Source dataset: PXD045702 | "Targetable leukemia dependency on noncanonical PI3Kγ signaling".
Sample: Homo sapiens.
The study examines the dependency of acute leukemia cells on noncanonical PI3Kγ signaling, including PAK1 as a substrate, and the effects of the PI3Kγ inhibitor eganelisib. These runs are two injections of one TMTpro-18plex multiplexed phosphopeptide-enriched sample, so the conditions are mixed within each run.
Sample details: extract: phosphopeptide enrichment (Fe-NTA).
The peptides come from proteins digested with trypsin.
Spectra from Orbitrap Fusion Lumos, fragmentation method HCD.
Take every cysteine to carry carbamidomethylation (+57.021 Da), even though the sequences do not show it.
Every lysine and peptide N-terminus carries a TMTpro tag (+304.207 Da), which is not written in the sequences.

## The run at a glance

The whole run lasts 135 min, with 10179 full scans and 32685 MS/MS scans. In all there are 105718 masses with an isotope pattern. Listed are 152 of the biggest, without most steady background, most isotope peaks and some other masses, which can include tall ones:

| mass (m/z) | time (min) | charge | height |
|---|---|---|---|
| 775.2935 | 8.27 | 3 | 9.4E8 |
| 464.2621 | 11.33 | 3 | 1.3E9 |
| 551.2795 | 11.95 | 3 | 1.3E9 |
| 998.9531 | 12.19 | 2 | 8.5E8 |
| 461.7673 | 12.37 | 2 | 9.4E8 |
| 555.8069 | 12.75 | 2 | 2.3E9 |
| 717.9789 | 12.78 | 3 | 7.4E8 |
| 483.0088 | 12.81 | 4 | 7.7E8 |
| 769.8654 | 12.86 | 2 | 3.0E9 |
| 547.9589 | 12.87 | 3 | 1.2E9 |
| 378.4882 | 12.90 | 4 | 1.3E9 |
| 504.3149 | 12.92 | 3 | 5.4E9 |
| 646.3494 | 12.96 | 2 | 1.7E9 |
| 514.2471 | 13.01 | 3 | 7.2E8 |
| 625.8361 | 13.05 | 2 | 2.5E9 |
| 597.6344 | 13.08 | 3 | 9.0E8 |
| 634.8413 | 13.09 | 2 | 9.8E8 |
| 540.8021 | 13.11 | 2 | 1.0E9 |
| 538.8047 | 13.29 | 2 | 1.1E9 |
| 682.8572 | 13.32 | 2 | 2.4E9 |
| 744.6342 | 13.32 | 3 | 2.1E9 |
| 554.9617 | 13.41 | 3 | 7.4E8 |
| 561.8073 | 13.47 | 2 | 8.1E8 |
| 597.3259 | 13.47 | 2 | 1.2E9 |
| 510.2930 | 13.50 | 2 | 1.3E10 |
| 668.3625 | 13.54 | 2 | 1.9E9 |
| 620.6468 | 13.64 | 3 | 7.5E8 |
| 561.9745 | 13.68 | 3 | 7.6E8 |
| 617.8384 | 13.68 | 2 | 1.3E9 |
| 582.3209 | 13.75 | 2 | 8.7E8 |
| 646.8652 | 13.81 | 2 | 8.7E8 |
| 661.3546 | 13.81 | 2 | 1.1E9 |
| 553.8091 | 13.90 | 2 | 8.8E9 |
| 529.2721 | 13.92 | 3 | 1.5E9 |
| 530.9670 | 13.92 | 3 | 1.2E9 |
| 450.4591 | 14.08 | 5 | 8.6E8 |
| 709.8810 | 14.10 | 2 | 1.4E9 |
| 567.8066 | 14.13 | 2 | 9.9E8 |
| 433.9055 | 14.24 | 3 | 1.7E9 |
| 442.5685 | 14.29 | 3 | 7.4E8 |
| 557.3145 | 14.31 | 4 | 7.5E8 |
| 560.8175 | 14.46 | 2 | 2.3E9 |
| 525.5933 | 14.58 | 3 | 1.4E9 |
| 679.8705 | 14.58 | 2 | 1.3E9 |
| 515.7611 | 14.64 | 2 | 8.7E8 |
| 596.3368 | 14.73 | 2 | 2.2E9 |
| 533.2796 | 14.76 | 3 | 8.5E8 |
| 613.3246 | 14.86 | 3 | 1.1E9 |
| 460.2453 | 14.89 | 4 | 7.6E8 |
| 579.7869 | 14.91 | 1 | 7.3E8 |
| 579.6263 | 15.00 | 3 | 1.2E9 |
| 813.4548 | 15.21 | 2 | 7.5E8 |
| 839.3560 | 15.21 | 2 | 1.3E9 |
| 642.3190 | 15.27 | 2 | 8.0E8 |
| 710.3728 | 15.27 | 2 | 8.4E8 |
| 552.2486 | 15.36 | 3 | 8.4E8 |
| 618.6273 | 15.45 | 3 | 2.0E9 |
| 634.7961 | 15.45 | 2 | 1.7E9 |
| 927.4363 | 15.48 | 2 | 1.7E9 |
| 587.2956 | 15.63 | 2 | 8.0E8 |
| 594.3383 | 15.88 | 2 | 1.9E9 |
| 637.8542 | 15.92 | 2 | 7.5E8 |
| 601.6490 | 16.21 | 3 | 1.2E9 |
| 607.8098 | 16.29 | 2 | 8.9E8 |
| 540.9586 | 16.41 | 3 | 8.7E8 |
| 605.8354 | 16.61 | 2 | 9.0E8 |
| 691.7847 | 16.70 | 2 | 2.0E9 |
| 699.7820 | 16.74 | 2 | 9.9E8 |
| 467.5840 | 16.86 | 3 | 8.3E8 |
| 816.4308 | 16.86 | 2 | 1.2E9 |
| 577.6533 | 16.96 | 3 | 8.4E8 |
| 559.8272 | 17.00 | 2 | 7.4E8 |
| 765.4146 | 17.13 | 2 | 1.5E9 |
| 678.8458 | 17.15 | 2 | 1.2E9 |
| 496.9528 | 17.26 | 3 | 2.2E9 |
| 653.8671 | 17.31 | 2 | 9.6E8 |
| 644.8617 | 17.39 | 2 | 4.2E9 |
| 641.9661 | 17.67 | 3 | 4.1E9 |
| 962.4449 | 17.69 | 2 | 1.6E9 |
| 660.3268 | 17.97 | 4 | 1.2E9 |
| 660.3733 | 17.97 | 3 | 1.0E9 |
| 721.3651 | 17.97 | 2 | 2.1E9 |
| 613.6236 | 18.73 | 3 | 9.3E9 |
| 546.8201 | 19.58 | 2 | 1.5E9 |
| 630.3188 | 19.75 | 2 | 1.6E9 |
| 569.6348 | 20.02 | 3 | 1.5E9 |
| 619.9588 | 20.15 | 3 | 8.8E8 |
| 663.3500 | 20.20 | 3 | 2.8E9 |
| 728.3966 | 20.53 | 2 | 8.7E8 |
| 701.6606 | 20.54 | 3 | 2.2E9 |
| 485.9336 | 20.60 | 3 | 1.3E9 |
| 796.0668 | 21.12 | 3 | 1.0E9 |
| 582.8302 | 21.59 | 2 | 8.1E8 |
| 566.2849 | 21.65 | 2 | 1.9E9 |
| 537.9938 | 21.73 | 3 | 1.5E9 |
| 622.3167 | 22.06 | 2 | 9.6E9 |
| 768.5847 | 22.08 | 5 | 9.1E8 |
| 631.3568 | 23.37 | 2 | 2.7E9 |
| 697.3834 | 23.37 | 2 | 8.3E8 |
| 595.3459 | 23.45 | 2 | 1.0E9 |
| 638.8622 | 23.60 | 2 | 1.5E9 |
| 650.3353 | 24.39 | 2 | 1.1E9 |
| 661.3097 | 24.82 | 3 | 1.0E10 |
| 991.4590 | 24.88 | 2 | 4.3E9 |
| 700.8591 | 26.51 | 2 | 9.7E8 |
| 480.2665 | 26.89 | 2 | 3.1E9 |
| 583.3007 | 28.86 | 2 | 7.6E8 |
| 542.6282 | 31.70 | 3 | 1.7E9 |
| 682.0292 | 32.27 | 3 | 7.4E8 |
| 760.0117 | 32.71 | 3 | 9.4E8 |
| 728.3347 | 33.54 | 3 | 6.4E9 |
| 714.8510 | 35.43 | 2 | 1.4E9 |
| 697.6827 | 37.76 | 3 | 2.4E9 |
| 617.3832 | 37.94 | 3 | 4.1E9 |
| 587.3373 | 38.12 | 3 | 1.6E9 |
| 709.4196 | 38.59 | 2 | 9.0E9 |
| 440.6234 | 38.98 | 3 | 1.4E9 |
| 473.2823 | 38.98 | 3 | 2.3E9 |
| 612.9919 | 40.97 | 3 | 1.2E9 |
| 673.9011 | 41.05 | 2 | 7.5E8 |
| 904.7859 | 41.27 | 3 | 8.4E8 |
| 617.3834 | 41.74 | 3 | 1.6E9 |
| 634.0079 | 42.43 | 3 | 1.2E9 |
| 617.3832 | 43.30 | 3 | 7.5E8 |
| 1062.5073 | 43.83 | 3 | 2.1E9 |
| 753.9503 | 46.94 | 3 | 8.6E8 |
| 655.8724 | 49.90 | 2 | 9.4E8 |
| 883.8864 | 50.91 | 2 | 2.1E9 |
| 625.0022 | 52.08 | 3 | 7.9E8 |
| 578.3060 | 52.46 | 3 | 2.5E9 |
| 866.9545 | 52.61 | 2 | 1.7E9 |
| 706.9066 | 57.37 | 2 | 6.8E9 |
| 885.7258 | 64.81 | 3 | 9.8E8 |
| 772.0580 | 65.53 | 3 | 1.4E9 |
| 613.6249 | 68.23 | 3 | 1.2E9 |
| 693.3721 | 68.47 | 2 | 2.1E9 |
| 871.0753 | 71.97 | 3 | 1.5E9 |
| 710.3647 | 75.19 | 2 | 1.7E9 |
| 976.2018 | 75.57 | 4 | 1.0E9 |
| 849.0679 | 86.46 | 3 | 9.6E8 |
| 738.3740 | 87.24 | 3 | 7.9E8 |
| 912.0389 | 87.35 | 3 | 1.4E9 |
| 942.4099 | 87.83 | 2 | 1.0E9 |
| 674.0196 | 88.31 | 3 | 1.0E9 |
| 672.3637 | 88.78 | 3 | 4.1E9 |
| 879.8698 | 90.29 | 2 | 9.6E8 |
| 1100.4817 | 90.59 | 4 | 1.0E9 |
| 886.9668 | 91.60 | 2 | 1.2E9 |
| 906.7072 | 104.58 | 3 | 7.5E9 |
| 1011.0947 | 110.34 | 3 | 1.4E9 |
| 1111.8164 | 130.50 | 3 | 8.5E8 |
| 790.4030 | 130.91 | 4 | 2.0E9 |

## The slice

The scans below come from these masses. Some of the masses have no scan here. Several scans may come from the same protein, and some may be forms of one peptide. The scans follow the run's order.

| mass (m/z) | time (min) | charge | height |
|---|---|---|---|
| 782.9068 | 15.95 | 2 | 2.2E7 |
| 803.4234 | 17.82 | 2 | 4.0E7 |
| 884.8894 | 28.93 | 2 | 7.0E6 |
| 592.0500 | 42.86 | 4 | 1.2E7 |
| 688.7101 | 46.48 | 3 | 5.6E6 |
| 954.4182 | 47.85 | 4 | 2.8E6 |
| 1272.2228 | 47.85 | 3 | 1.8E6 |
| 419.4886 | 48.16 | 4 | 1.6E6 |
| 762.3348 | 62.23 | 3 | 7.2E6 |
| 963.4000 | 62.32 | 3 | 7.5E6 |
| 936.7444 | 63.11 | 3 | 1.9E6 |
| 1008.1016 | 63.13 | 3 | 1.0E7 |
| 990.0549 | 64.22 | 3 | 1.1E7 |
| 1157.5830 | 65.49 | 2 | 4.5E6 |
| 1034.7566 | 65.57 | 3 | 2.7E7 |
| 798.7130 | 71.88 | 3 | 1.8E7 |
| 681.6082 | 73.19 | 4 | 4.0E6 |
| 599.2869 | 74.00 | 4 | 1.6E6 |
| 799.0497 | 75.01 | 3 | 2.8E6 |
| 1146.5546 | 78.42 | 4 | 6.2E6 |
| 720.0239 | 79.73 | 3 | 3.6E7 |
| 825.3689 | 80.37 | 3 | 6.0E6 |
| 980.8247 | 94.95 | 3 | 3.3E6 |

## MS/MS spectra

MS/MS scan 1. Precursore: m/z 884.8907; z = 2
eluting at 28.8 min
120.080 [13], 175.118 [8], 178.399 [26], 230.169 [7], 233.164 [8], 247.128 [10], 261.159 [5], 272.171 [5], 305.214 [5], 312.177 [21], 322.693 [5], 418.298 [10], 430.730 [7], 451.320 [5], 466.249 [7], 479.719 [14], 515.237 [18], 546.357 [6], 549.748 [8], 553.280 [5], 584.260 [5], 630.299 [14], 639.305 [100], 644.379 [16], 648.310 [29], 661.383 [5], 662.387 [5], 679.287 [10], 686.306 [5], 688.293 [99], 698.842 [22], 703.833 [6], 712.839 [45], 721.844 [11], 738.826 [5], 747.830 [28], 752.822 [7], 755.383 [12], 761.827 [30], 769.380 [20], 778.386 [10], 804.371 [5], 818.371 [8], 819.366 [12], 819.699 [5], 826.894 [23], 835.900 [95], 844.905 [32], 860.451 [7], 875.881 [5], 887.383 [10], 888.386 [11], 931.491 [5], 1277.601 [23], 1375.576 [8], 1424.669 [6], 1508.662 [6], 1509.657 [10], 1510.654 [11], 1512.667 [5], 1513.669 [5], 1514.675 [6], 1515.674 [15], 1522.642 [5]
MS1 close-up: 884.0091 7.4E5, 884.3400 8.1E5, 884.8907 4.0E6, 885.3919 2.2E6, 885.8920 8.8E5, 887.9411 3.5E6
Leading candidate: RNS[Phospho]SEASSGDFLD - 55% or RNSS[Phospho]EASSGDFLD - 45%
These differ only in where the modification sits.
Protein: Jupiter microtubule associated homolog 1 (JPT1, Q9UK76)
Fragment annotation (first sequence): immonium F at 120.08; internal FL-CO at 233.16; y2 at 247.13; internal FL at 261.16; intact tag at 305.21; b6-H3PO4++ at 466.25; b6++ at 515.24; b7-H2O++ at 549.75; b8-H3PO4++ at 553.28; b10-H3PO4++ at 639.31; b3-H3PO4 at 644.38; b10-H2O++ at 679.29; b10++ at 688.29; b11-H3PO4++ at 712.84; b11-H2O++ at 752.82; b11++ at 761.83; b12-H3PO4++ at 769.38; b12++ at 818.37; parent-H3PO4++ at 835.90; b5-H3PO4 at 860.45; parent-H2O++ at 875.88; b6-H3PO4 at 931.49; b10-H3PO4 at 1277.60; b10 at 1375.58; b11-H3PO4 at 1424.67; b11 at 1522.64

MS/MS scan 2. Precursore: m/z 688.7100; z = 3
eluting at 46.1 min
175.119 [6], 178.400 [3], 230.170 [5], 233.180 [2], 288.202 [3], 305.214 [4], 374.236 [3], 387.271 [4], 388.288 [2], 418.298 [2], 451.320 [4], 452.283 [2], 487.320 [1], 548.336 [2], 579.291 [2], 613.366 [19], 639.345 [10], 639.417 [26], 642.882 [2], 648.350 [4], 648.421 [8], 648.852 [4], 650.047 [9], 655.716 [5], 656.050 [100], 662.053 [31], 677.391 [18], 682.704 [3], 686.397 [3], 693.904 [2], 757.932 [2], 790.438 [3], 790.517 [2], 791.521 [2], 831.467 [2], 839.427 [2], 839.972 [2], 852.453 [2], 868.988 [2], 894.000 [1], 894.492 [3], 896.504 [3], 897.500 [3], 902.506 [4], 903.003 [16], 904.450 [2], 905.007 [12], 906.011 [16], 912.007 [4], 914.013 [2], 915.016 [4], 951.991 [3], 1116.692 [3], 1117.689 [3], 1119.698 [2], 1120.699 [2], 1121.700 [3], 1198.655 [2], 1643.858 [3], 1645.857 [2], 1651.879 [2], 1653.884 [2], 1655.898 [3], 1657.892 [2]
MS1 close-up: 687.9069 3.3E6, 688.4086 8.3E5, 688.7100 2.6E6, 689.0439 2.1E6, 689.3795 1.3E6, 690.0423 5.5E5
Leading candidate: FQTGNKS[Phospho]PEVLR - 99%
Protein: Chloride channel CLIC-like protein 1 (CLCC1, Q96S66)
Fragment annotation: y1 at 175.12; y2 at 288.20; intact tag at 305.21; y3 at 387.27; b1 at 452.28; y5 at 613.37; b6++ at 642.88; parent-H3PO4+++ at 656.05; b7-H3PO4++ at 677.39; parent-H2O+++ at 682.70; y10-H3PO4++ at 693.90; y11-H3PO4++ at 757.93; b9-H3PO4++ at 790.44; b9++ at 839.43; b10-H3PO4++ at 839.97; b5 at 852.45

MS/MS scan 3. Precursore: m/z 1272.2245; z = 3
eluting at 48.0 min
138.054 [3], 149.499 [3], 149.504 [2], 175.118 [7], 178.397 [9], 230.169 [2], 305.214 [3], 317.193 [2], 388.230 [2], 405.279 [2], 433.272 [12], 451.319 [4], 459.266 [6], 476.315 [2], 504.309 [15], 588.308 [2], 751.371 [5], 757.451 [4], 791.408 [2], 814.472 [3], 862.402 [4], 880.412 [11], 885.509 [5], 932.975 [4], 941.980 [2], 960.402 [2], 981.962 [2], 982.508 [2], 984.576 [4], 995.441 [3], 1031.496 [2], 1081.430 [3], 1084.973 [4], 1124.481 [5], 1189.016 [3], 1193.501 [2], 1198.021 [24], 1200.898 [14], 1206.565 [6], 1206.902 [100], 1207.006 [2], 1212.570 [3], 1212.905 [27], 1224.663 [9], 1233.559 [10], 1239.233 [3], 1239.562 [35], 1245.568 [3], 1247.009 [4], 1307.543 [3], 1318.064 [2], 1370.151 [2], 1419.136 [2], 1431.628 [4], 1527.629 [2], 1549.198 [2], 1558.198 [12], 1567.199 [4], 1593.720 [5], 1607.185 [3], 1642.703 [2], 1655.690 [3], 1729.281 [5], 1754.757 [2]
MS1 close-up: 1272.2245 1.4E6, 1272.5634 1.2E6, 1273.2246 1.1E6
Leading candidate: QAPGVGAVGGGS[Phospho]PEREEVGAGYNS[Phospho]EDEYEAAAAR - 99%
Protein: OTU domain-containing protein 5 (OTUD5, Q96G74)
Fragment annotation: y1 at 175.12; intact tag at 305.21; y3 at 317.19; y4 at 388.23; a1 at 405.28; b1 at 433.27; y5 at 459.27; a2 at 476.32; b2 at 504.31; y6 at 588.31; y7 at 751.37; b5 at 757.45; b6 at 814.47; y8-H2O at 862.40; y8 at 880.41; b7 at 885.51; b17-H3PO4++ at 932.98; b17++ at 981.96; b18-H3PO4++ at 982.51; b8 at 984.58; y9 at 995.44; b18++ at 1031.50; y20-H3PO4++ at 1084.97; y10 at 1124.48; y11-H3PO4 at 1193.50; y22-H3PO4++ at 1198.02; b12-H3PO4 at 1224.66; parent-H3PO4+++ at 1239.56; y22++ at 1247.01; y12-H3PO4 at 1307.54; b26-H3PO4++ at 1419.14; y14-H3PO4 at 1527.63; y32-H3PO4++ at 1607.19; y33-H3PO4++ at 1642.70; y16-H3PO4 at 1655.69; y17-H3PO4 at 1754.76

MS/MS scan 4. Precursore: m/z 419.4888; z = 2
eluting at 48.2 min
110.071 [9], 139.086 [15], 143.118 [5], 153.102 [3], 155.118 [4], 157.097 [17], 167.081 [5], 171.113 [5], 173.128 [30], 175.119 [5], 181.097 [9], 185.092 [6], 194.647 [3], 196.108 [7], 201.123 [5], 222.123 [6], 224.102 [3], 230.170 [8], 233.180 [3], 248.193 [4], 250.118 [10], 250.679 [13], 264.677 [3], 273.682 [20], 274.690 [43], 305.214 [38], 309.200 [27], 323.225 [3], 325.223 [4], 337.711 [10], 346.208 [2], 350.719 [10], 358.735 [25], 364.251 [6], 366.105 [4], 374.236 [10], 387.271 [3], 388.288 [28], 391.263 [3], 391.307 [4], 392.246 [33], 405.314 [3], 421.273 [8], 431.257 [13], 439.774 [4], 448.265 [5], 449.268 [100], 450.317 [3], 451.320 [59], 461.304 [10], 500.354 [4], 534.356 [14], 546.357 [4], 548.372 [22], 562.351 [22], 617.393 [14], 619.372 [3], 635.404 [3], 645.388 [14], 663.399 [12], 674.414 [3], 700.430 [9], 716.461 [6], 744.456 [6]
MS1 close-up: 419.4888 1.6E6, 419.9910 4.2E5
Leading candidate: no reliable match

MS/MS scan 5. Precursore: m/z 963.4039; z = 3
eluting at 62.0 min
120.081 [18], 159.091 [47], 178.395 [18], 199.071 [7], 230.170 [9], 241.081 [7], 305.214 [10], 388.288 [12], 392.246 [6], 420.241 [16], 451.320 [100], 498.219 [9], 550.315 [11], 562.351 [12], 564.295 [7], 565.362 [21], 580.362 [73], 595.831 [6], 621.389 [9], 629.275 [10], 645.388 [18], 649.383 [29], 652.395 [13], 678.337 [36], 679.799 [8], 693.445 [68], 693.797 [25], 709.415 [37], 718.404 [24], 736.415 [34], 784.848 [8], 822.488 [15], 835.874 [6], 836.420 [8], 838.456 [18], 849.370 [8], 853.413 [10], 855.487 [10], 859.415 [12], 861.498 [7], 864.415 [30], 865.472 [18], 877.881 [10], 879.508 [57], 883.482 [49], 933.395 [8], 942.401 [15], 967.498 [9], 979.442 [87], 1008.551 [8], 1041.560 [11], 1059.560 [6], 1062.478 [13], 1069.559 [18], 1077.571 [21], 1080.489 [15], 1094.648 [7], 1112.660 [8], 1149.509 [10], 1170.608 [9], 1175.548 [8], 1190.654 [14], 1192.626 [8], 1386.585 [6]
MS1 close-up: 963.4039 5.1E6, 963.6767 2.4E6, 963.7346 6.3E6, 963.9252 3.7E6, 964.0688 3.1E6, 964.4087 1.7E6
Leading candidate: DSGNWDTS[Phospho]GS[Phospho]ELS[Phospho]EGELEK - 85%
Protein: Pre-mRNA-processing factor 40 homolog A (PRPF40A, O75400)
Fragment annotation: immonium W at 159.09; intact tag at 305.21; a1 at 392.25; b1 at 420.24; y1 at 451.32; y2-H2O at 562.35; b3 at 564.30; y2 at 580.36; y8-H3PO4++ at 595.83; b4 at 678.34; y3 at 693.45; y4 at 822.49; a5 at 836.42; y5-H2O at 861.50; b5 at 864.42; y5 at 879.51; b6 at 979.44; y6 at 1008.55; b7-H2O at 1062.48; y7-H3PO4 at 1077.57; b7 at 1080.49; b8-H3PO4 at 1149.51; y7 at 1175.55; y8-H3PO4 at 1190.65

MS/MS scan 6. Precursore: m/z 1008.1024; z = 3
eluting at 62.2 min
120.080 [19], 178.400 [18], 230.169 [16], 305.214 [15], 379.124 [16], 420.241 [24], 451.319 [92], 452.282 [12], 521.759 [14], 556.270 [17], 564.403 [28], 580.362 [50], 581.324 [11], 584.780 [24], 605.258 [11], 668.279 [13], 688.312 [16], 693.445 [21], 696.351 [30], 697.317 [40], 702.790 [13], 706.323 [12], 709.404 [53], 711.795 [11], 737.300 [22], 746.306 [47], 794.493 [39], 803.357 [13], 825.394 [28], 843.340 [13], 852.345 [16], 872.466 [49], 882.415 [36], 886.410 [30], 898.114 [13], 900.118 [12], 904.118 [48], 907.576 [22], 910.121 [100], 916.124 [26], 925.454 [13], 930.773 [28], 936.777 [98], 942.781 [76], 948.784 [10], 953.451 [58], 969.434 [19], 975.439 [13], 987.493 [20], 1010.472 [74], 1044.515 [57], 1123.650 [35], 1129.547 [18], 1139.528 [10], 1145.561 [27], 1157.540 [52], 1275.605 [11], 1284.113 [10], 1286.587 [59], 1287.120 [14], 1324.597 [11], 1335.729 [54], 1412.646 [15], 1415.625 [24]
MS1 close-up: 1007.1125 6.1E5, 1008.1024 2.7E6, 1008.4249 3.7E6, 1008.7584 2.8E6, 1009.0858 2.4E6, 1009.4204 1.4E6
Leading candidate: DTYSDRS[Phospho]GS[Phospho]SS[Phospho]PDSEITELK - 85% or DTYSDRS[Phospho]GSS[Phospho]S[Phospho]PDSEITELK - 10%
These differ only in where the modification sits.
Protein: CTP synthase 1 (CTPS1, P17812)
Fragment annotation (first sequence): intact tag at 305.21; b1 at 420.24; y1 at 451.32; b6++ at 521.76; b7-H3PO4++ at 556.27; y2 at 564.40; b8-H3PO4++ at 584.78; b7++ at 605.26; b9-H3PO4++ at 668.28; y3 at 693.45; b10-H3PO4++ at 711.80; y4 at 794.49; b5 at 886.41; y5 at 907.58; parent-H3PO4+++ at 975.44; y7 at 1123.65; y9 at 1335.73

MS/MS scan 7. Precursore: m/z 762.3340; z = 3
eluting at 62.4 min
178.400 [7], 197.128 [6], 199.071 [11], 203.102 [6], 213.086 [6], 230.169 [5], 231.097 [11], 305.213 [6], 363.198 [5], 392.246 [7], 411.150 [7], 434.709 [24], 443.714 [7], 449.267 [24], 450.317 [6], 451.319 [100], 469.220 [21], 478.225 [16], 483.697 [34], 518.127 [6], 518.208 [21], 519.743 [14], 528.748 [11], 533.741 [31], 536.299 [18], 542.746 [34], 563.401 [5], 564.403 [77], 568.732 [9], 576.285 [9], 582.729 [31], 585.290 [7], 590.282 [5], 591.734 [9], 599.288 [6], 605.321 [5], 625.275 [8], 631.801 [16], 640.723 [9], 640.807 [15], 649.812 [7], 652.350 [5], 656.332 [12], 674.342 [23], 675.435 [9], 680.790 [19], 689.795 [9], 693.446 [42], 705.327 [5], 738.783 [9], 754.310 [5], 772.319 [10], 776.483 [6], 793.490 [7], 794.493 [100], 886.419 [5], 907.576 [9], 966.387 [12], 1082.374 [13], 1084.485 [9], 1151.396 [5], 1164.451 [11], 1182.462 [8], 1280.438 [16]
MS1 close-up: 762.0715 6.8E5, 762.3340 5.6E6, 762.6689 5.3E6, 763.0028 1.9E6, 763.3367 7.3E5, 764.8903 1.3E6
Against scan 6, this peptide measures about 737.31 Da lighter. The peaks in common include scan 6's y1, y2, y3, y4 and y5.
Leading candidate: SGSS[Phospho]S[Phospho]PDS[Phospho]EITELK - 95%
Protein: CTP synthase 1 (CTPS1, P17812)
Fragment annotation: internal TE-CO at 203.10; internal PD at 213.09; internal TE at 231.10; intact tag at 305.21; b1 at 392.25; b2 at 449.27; y1 at 451.32; b3 at 536.30; y2 at 564.40; b4-H3PO4 at 605.32; y3-H2O at 675.44; y3 at 693.45; b5-H3PO4 at 772.32; y4-H2O at 776.48; y4 at 794.49; y5 at 907.58; b7 at 1082.37; b8-H3PO4 at 1151.40; b9-H3PO4 at 1280.44

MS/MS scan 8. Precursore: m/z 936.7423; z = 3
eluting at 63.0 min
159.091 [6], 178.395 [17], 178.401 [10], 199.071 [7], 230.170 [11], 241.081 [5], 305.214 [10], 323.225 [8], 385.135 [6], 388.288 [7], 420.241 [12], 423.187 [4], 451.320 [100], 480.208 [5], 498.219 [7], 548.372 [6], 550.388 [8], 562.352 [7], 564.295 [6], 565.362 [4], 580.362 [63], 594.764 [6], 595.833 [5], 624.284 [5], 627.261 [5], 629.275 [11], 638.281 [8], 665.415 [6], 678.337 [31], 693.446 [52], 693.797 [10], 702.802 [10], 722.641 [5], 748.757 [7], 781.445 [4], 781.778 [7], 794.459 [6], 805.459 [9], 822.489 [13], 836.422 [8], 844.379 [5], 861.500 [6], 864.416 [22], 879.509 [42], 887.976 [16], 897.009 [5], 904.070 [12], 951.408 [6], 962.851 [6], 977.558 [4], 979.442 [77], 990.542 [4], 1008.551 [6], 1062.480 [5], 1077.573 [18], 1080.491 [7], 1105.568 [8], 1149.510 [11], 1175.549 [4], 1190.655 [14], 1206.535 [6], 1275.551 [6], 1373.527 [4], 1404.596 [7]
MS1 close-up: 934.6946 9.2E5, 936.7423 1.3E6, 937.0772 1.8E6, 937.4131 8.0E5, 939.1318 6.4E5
Relative to scan 5, the neutral mass is about 79.98 Da lighter. The peaks in common include scan 5's b7, y1, y2, y3, y4, y5, y6 and y7.
Leading candidate: DSGNWDTS[Phospho]GSELS[Phospho]EGELEK - 75% or DSGNWDTSGS[Phospho]ELS[Phospho]EGELEK - 25%
These differ only in where the modification sits.
Protein: Pre-mRNA-processing factor 40 homolog A (PRPF40A, O75400)
Fragment annotation (first sequence): immonium W at 159.09; intact tag at 305.21; b1 at 420.24; y1 at 451.32; y2-H2O at 562.35; b3 at 564.30; y2 at 580.36; y8-H3PO4++ at 595.83; b4 at 678.34; y3 at 693.45; y4-NH3 at 805.46; y4 at 822.49; a5 at 836.42; y5-H2O at 861.50; b5 at 864.42; y5 at 879.51; b6 at 979.44; y6-H2O at 990.54; y6 at 1008.55; b7-H2O at 1062.48; y7-H3PO4 at 1077.57; b7 at 1080.49; b8-H3PO4 at 1149.51; y7 at 1175.55; y8-H3PO4 at 1190.66; b9-H3PO4 at 1206.54; b10-H2O at 1373.53

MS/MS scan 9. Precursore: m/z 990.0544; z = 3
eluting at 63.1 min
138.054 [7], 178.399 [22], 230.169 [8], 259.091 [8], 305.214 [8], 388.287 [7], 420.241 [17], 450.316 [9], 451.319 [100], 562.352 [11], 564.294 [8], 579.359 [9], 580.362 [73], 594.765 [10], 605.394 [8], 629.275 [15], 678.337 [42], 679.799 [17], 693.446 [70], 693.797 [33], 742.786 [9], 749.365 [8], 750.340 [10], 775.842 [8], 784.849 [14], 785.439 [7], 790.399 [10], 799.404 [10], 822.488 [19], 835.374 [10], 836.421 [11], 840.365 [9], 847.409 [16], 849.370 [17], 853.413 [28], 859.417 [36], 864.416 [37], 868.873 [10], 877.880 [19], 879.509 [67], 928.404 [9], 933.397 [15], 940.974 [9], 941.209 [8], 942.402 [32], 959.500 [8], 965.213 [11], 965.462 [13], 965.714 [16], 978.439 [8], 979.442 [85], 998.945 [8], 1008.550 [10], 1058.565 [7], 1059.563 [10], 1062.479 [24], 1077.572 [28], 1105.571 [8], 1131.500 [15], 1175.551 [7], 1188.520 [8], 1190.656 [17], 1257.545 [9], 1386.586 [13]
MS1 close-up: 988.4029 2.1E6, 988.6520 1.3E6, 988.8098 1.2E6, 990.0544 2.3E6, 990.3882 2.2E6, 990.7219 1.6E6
Relative to scan 5, the neutral mass is about 79.95 Da heavier. Shared peaks include that scan's b6, y1, y2, y3, y4, y5, y6 and y7.
Leading candidate: DSGNWDT[Phospho]S[Phospho]GS[Phospho]ELS[Phospho]EGELEK - 95%
Protein: Pre-mRNA-processing factor 40 homolog A (PRPF40A, O75400)
Fragment annotation: intact tag at 305.21; b1 at 420.24; y1 at 451.32; y2-H2O at 562.35; b3 at 564.29; y2 at 580.36; b4 at 678.34; y3 at 693.45; y4 at 822.49; a5 at 836.42; b5 at 864.42; y5 at 879.51; b6 at 979.44; y6 at 1008.55; b7-H3PO4 at 1062.48; y7-H3PO4 at 1077.57; y7 at 1175.55; y8-H3PO4 at 1190.66

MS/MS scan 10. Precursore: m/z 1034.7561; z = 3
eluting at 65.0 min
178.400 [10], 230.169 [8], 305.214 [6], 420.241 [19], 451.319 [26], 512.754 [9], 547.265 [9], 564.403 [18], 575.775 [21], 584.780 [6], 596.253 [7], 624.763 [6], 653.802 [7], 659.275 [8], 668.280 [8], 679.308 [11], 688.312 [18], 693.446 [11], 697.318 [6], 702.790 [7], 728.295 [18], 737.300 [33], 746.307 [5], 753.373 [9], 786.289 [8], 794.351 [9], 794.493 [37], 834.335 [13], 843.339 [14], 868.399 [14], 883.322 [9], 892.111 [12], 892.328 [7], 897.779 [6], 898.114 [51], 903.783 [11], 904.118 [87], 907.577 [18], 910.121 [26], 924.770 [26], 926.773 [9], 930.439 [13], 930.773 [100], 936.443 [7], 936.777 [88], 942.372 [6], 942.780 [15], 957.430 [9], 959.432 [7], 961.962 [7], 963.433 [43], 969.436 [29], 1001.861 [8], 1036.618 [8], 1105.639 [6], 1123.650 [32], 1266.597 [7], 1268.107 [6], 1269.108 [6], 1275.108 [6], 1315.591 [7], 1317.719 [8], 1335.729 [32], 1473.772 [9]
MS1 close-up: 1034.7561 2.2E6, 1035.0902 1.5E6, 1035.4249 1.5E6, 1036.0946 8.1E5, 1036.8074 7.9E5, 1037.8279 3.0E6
Against scan 6, the neutral mass is about 79.96 Da heavier. Recurring here: that scan's b1, y1, y2, y3, y4, y5, y7 and y9.
Leading candidate: DTYS[Phospho]DRS[Phospho]GSS[Phospho]S[Phospho]PDSEITELK - 60% or DT[Phospho]YSDRS[Phospho]GSS[Phospho]S[Phospho]PDSEITELK - 20% or DTYS[Phospho]DRSGS[Phospho]S[Phospho]S[Phospho]PDSEITELK - 10%
These differ only in where the modification sits.
Protein: CTP synthase 1 (CTPS1, P17812)
Fragment annotation (first sequence): intact tag at 305.21; b1 at 420.24; y1 at 451.32; b6-H3PO4++ at 512.75; y2 at 564.40; b7-H3PO4++ at 596.25; b8-H3PO4++ at 624.76; b9-H3PO4++ at 668.28; y3 at 693.45; b4-H3PO4 at 753.37; y4 at 794.49; b5-H3PO4 at 868.40; y5 at 907.58; y6 at 1036.62; y7-H2O at 1105.64; y7 at 1123.65; y9-H2O at 1317.72; y9 at 1335.73

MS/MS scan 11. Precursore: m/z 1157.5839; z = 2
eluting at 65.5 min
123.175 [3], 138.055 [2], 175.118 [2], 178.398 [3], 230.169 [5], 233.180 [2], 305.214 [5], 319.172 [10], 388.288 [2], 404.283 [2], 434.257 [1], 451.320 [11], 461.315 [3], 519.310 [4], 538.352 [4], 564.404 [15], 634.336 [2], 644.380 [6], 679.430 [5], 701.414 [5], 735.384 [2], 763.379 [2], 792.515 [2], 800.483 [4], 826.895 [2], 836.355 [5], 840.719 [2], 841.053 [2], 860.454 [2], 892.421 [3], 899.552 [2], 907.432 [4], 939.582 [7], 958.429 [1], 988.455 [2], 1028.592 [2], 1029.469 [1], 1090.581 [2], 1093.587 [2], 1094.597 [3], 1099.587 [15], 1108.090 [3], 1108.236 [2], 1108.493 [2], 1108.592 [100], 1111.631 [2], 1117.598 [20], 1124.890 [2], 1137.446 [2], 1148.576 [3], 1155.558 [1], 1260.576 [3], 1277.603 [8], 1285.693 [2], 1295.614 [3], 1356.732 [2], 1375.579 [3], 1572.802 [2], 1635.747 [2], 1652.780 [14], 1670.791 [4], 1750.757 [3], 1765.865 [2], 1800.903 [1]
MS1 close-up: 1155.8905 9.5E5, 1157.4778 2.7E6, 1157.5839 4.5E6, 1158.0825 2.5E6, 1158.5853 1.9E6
Leading candidate: RNS[Phospho]SEASSGDFLDLK - 99%
Protein: Jupiter microtubule associated homolog 1 (JPT1, Q9UK76)
Fragment annotation: intact tag at 305.21; y1 at 451.32; b1 at 461.32; y2 at 564.40; b3-H3PO4 at 644.38; y3 at 679.43; y4 at 792.52; b13-H3PO4++ at 826.90; b5-H3PO4 at 860.45; y5 at 939.58; b5 at 958.43; b6 at 1029.47; y7-NH3 at 1094.60; parent-H3PO4++ at 1108.59; y7 at 1111.63; parent-H2O++ at 1148.58; b10-H3PO4 at 1277.60; y9 at 1285.69; y10 at 1356.73; b10 at 1375.58; y12 at 1572.80; b13-H3PO4 at 1652.78; b13 at 1750.76; b14-H3PO4 at 1765.87

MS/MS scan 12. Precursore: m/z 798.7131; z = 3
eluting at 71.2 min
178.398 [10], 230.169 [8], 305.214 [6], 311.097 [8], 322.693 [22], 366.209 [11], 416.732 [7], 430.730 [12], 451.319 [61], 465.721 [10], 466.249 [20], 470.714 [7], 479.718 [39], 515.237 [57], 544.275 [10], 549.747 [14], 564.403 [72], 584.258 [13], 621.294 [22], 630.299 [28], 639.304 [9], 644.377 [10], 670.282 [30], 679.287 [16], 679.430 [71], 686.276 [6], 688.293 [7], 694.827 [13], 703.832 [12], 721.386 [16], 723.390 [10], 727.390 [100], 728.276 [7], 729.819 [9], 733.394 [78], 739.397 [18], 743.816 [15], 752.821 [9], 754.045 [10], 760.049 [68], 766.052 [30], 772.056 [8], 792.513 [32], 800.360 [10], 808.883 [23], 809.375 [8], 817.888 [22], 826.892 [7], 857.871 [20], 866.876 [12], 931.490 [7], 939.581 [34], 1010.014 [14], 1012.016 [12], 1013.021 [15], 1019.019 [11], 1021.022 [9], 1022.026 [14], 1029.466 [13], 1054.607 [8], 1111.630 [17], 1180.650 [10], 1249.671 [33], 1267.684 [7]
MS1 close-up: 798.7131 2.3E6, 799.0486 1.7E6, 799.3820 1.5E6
Relative to scan 11, the neutral mass is about 79.96 Da heavier. Recurring here: scan 11's b6, y1, y2, y3, y4, y5 and y7.
Leading candidate: RNS[Phospho]SEAS[Phospho]SGDFLDLK - 80% or RNS[Phospho]SEASS[Phospho]GDFLDLK - 20%
These differ only in where the modification sits.
Protein: Jupiter microtubule associated homolog 1 (JPT1, Q9UK76)
Fragment annotation (first sequence): intact tag at 305.21; b3-H3PO4++ at 322.69; b4-H3PO4++ at 366.21; b5-H3PO4++ at 430.73; y1 at 451.32; b6-H3PO4++ at 466.25; b5-H2O++ at 470.71; b5++ at 479.72; b6++ at 515.24; b7-H3PO4++ at 549.75; y2 at 564.40; b3-H3PO4 at 644.38; b10-H3PO4++ at 679.29; y3 at 679.43; b10++ at 728.28; b11-H3PO4++ at 752.82; parent-H3PO4+++ at 766.05; y4 at 792.51; y12-H2O++ at 817.89; y12++ at 826.89; b13-H3PO4++ at 866.88; b6-H3PO4 at 931.49; y5 at 939.58; b6 at 1029.47; y6 at 1054.61; y7 at 1111.63; y8-H2O at 1180.65; y9-H3PO4 at 1267.68

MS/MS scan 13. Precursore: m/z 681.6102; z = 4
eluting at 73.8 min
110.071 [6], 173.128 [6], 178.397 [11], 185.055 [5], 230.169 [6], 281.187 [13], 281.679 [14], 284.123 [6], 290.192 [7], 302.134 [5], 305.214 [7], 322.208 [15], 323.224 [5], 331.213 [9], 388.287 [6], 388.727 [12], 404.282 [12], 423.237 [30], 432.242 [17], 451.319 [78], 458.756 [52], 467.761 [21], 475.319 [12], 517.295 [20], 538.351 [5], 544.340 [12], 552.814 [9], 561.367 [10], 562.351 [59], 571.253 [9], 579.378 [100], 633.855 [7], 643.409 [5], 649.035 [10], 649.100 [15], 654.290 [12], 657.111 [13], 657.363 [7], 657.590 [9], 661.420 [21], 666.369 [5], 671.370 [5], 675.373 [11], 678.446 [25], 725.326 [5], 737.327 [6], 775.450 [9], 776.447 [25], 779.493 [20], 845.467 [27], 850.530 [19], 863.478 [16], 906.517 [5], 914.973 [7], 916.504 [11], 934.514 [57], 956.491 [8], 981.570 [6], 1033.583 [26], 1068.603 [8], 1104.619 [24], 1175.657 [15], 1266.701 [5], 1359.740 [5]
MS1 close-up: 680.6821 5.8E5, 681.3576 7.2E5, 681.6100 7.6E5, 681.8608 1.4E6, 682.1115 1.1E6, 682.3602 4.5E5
Leading candidate: VASVDSAVAATT[Phospho]PTSMATVQK - 95%
Protein: Protein CUSTOS (CUSTOS, Q96C57)
Fragment annotation: y2-NH3++ at 281.68; internal SVD-H2O at 284.12; y2++ at 290.19; internal SVD at 302.13; intact tag at 305.21; y3-NH3++ at 331.21; b1 at 404.28; y1 at 451.32; b2 at 475.32; b3-H2O at 544.34; y2-H2O at 561.37; b3 at 562.35; y2 at 579.38; y9++ at 633.86; b4-H2O at 643.41; parent-H3PO4++++ at 657.11; parent-H3PO4++++ isotope at 657.36; b4 at 661.42; y10-H3PO4++ at 675.37; y3 at 678.45; b5 at 776.45; y4 at 779.49; b6-H2O at 845.47; y5 at 850.53; b6 at 863.48; a7 at 906.52; b7-H2O at 916.50; b7 at 934.51; y6 at 981.57; b8 at 1033.58; y7 at 1068.60; b9 at 1104.62; b10 at 1175.66; y9 at 1266.70; b12-H3PO4 at 1359.74

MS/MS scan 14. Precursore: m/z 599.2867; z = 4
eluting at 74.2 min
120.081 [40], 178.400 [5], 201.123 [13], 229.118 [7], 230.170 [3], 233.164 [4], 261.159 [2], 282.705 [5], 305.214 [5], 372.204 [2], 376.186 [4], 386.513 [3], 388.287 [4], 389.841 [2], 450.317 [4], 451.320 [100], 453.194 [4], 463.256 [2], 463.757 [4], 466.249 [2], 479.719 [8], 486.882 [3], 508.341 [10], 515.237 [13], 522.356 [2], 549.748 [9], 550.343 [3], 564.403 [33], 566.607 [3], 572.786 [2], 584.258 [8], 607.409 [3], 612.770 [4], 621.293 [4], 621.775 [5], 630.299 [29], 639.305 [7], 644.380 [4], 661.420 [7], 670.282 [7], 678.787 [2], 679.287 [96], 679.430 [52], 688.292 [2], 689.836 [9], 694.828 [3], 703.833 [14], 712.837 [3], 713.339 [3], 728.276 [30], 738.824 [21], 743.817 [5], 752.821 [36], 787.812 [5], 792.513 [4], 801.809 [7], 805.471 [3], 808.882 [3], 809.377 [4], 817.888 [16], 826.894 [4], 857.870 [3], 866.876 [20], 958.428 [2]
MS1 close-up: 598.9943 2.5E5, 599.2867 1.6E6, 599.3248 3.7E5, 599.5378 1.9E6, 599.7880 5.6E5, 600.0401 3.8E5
Against scan 11, the neutral mass is about 79.96 Da heavier. Recurring here: scan 11's b5, y1, y2, y3 and y4.
Leading candidate: RNS[Phospho]SEAS[Phospho]SGDFLDLK - 90% or RNS[Phospho]SEASS[Phospho]GDFLDLK - 5%
These differ only in where the modification sits.
Protein: Jupiter microtubule associated homolog 1 (JPT1, Q9UK76)
Fragment annotation (first sequence): immonium F at 120.08; internal LD-CO at 201.12; internal LD at 229.12; internal FL-CO at 233.16; internal FL at 261.16; y2++ at 282.71; intact tag at 305.21; internal DFL at 376.19; y1 at 451.32; b6-H3PO4++ at 466.25; b5++ at 479.72; b6++ at 515.24; b7-H3PO4++ at 549.75; y2 at 564.40; b9-H3PO4++ at 621.78; b3-H3PO4 at 644.38; y3-H2O at 661.42; b10-H3PO4++ at 679.29; y3 at 679.43; b10++ at 728.28; b11-H3PO4++ at 752.82; y4 at 792.51; b11++ at 801.81; y12-H2O++ at 817.89; y12++ at 826.89; b13-H3PO4++ at 866.88; b5 at 958.43

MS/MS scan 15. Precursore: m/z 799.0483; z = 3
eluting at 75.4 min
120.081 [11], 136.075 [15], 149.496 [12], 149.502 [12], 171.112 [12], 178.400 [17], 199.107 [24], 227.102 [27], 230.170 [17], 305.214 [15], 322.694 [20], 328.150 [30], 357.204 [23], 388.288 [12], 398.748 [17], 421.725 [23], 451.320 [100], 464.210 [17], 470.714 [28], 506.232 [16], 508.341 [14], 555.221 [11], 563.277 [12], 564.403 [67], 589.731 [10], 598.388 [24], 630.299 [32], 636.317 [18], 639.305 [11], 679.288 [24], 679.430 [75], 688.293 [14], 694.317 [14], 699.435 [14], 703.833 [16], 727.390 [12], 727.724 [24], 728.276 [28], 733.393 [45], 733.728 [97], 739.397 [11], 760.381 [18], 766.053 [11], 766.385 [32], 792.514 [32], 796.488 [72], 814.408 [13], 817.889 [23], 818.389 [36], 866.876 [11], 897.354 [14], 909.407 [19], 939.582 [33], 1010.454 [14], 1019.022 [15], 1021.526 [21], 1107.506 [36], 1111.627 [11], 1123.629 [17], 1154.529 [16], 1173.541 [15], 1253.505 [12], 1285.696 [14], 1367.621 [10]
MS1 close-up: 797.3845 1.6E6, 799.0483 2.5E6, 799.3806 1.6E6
Leading candidate: RNS[Phospho]S[Phospho]EASSGDFLDLK picked at isotope +1 - 99%
Protein: Jupiter microtubule associated homolog 1 (JPT1, Q9UK76)
Fragment annotation: immonium F at 120.08; intact tag at 305.21; b3-H3PO4++ at 322.69; y1 at 451.32; b5-H3PO4++ at 470.71; b6-H3PO4++ at 506.23; b6++ at 555.22; y2 at 564.40; b7-H2O++ at 589.73; b10-H3PO4++ at 679.29; y3 at 679.43; b10++ at 728.28; parent-H3PO4+++ at 766.05; parent-H3PO4+++ isotope at 766.39; y4 at 792.51; y12-H2O++ at 817.89; y12-H2O++ isotope at 818.39; b13-H3PO4++ at 866.88; y5 at 939.58; y7 at 1111.63; y9 at 1285.70

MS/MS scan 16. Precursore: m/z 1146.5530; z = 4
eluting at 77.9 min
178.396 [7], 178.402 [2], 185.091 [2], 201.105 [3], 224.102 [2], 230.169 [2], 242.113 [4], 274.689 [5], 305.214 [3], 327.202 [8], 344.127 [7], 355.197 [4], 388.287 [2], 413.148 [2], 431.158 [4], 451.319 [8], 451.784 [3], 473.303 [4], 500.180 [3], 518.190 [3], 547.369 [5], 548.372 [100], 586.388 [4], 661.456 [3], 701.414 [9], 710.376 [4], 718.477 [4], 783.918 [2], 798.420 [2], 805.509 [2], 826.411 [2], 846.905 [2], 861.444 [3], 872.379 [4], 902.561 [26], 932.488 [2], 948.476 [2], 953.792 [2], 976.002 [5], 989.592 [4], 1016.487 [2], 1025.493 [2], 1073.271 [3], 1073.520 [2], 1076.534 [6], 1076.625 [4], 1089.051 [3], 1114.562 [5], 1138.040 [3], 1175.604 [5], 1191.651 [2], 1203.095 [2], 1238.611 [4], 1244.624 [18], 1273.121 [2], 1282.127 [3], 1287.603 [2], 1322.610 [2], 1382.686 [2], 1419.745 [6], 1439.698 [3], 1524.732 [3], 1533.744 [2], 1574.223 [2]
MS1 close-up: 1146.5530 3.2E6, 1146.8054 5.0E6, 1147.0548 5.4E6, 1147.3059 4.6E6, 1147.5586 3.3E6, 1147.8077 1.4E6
Leading candidate: unknown

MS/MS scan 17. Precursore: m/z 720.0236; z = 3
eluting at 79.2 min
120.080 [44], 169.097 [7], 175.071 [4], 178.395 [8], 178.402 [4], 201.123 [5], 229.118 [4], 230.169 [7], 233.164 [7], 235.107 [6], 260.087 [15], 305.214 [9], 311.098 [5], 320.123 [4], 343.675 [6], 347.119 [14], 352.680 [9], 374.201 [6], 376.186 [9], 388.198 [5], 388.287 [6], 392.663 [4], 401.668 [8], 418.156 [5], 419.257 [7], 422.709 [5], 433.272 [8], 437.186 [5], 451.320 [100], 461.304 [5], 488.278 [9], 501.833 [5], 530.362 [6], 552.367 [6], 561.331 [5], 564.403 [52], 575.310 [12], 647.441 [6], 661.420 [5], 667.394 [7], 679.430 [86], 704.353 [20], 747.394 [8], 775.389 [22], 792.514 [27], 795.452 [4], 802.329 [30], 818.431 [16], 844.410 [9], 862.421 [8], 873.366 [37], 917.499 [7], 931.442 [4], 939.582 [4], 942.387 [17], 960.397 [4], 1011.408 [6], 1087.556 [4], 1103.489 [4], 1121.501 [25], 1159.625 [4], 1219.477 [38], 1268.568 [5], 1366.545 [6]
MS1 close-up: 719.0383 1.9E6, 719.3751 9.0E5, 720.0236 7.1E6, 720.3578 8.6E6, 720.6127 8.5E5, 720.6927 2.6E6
Relative to scan 11, this peptide measures about 156.10 Da lighter. The peaks in common include that scan's y1, y2, y3, y4 and y5. Moved by the same mass: scan 11's b5 to 802.33 (b4 here), b6 to 873.37 (b5 here), b10 to 1219.48 (b9 here).
Leading candidate: NS[Phospho]SEASSGDFLDLK - 80% or NSS[Phospho]EASSGDFLDLK - 20%
These differ only in where the modification sits.
Protein: Jupiter microtubule associated homolog 1 (JPT1, Q9UK76)
Fragment annotation (first sequence): immonium F at 120.08; internal SS at 175.07; internal LD-CO at 201.12; internal LD at 229.12; internal SGD at 260.09; intact tag at 305.21; internal GDF at 320.12; internal SSGD at 347.12; internal DFL at 376.19; b1 at 419.26; y1 at 451.32; b2-H3PO4 at 488.28; y2 at 564.40; b3-H3PO4 at 575.31; y3-H2O at 661.42; y3 at 679.43; b4-H3PO4 at 704.35; b5-H3PO4 at 775.39; y4 at 792.51; b4 at 802.33; b6-H3PO4 at 862.42; b5 at 873.37; y5 at 939.58; b6-H2O at 942.39; b6 at 960.40; b9-H3PO4 at 1121.50; b9 at 1219.48; b10-H3PO4 at 1268.57; b10 at 1366.55

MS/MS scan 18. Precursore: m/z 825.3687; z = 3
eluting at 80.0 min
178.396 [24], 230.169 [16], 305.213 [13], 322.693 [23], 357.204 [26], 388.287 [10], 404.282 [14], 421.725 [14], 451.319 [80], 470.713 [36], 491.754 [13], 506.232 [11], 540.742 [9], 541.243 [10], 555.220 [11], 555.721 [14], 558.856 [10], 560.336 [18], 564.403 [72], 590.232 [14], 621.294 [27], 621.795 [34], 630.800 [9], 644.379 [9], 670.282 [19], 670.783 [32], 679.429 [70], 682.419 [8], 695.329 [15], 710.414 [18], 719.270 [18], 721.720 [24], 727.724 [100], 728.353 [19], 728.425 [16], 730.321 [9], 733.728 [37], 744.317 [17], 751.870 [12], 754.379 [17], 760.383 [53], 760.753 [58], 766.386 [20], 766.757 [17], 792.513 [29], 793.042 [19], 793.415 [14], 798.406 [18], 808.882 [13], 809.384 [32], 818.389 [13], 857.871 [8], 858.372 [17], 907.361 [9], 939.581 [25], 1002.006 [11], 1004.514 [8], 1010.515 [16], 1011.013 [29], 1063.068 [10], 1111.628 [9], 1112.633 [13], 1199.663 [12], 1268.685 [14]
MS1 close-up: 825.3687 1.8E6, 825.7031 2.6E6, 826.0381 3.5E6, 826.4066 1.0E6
Leading candidate: RNS[Phospho]S[Phospho]EASS[Phospho]GDFLDLK - 50% or RNS[Phospho]S[Phospho]EAS[Phospho]SGDFLDLK - 50%
These differ only in where the modification sits.
Protein: Jupiter microtubule associated homolog 1 (JPT1, Q9UK76)
Fragment annotation (first sequence): intact tag at 305.21; b3-H3PO4++ at 322.69; y1 at 451.32; b5-H3PO4++ at 470.71; b6-H3PO4++ at 506.23; b6++ at 555.22; b6++ isotope at 555.72; y2 at 564.40; b3-H3PO4 at 644.38; y3 at 679.43; b10-H3PO4++ at 719.27; y4 at 792.51; y12-H2O++ at 857.87; y12-H2O++ isotope at 858.37; y5 at 939.58; y7 at 1111.63

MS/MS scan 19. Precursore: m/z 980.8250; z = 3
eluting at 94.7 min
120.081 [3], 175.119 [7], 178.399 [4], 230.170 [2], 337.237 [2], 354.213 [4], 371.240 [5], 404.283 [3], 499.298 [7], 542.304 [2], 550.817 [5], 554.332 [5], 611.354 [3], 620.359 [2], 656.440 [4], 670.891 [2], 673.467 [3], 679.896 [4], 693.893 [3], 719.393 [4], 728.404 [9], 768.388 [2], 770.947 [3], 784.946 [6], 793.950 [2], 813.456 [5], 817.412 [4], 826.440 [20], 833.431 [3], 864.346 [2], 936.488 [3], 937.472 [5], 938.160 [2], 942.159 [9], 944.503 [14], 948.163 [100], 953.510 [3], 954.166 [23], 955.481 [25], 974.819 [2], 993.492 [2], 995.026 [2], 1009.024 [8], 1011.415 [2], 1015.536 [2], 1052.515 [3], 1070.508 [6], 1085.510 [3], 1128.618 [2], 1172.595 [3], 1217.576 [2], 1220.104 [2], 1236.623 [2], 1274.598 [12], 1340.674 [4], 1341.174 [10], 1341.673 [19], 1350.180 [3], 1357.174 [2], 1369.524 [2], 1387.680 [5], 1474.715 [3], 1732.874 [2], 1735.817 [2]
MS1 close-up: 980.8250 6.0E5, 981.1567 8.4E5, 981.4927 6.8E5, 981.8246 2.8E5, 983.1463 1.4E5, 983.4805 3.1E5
Leading candidate: VLRPPGGGS[Phospho]NFSLGFDEPTEQPVR - 98%
Protein: Jupiter microtubule associated homolog 1 (JPT1, Q9UK76)
Fragment annotation: immonium F at 120.08; y1 at 175.12; b3++ at 337.24; y3-NH3 at 354.21; y3 at 371.24; b1 at 404.28; y4 at 499.30; b9-H3PO4++ at 554.33; b10-H3PO4++ at 611.35; b3-NH3 at 656.44; b3 at 673.47; b12-H3PO4++ at 728.40; b12-H2O++ at 768.39; b13-H3PO4++ at 784.95; b14-H3PO4++ at 813.46; y7 at 826.44; y8-H2O at 937.47; b16-H3PO4++ at 944.50; parent-H3PO4+++ at 948.16; y8 at 955.48; parent-H2O+++ at 974.82; b16++ at 993.49; b17-H3PO4++ at 1009.02; y9 at 1070.51; y21-H3PO4++ at 1085.51; b20-H3PO4++ at 1172.60; y10 at 1217.58; y23-H3PO4++ at 1220.10; b21-H3PO4++ at 1236.62; y11 at 1274.60; y12 at 1387.68; y13 at 1474.72; y15 at 1735.82

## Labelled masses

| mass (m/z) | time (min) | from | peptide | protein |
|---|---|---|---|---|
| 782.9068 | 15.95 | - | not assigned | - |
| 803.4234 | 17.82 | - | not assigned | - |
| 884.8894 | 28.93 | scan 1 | RNS[Phospho]SEASSGDFLD (site uncertain) | JPT1 |
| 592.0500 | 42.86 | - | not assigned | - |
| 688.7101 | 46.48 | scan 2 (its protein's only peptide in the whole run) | FQTGNKS[Phospho]PEVLR | CLCC1 (rests on one peptide) |
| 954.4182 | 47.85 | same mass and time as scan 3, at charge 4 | QAPGVGAVGGGS[Phospho]PEREEVGAGYNS[Phospho]EDEYEAAAAR | OTUD5 |
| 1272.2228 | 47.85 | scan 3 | QAPGVGAVGGGS[Phospho]PEREEVGAGYNS[Phospho]EDEYEAAAAR | OTUD5 |
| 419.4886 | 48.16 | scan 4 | not assigned | - |
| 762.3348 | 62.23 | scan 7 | SGSS[Phospho]S[Phospho]PDS[Phospho]EITELK | CTPS1 |
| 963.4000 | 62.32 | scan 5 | DSGNWDTS[Phospho]GS[Phospho]ELS[Phospho]EGELEK | PRPF40A |
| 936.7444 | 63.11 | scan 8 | DSGNWDTS[Phospho]GSELS[Phospho]EGELEK (site uncertain) | PRPF40A |
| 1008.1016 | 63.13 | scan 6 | DTYSDRS[Phospho]GS[Phospho]SS[Phospho]PDSEITELK (site uncertain) | CTPS1 |
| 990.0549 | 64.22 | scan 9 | DSGNWDT[Phospho]S[Phospho]GS[Phospho]ELS[Phospho]EGELEK | PRPF40A |
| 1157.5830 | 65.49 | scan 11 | RNS[Phospho]SEASSGDFLDLK | JPT1 |
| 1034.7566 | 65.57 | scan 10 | DTYS[Phospho]DRS[Phospho]GSS[Phospho]S[Phospho]PDSEITELK (site uncertain) | CTPS1 |
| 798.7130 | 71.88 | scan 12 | RNS[Phospho]SEAS[Phospho]SGDFLDLK (site uncertain) | JPT1 |
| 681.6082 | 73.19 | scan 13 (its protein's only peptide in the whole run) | VASVDSAVAATT[Phospho]PTSMATVQK | CUSTOS (rests on one peptide) |
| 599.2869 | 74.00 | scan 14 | RNS[Phospho]SEAS[Phospho]SGDFLDLK (site uncertain) | JPT1 |
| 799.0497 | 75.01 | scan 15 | RNS[Phospho]S[Phospho]EASSGDFLDLK picked at isotope +1 | JPT1 |
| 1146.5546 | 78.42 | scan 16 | not assigned | - |
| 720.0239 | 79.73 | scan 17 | NS[Phospho]SEASSGDFLDLK (site uncertain) | JPT1 |
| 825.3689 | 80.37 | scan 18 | RNS[Phospho]S[Phospho]EASS[Phospho]GDFLDLK (site uncertain) | JPT1 |
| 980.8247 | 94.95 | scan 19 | VLRPPGGGS[Phospho]NFSLGFDEPTEQPVR | JPT1 |

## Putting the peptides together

- Scans 1, 11, 12, 14, 15, 17, 18 and 19: 4 peptides of Jupiter microtubule associated homolog 1 (JPT1, Q9UK76). These scans cover residues 20-43 and 85-99 of its 154 residues.
- Scans 6, 7 and 10: 2 peptides of CTP synthase 1 (CTPS1, P17812). These scans cover residues 565-584 of its 591 residues.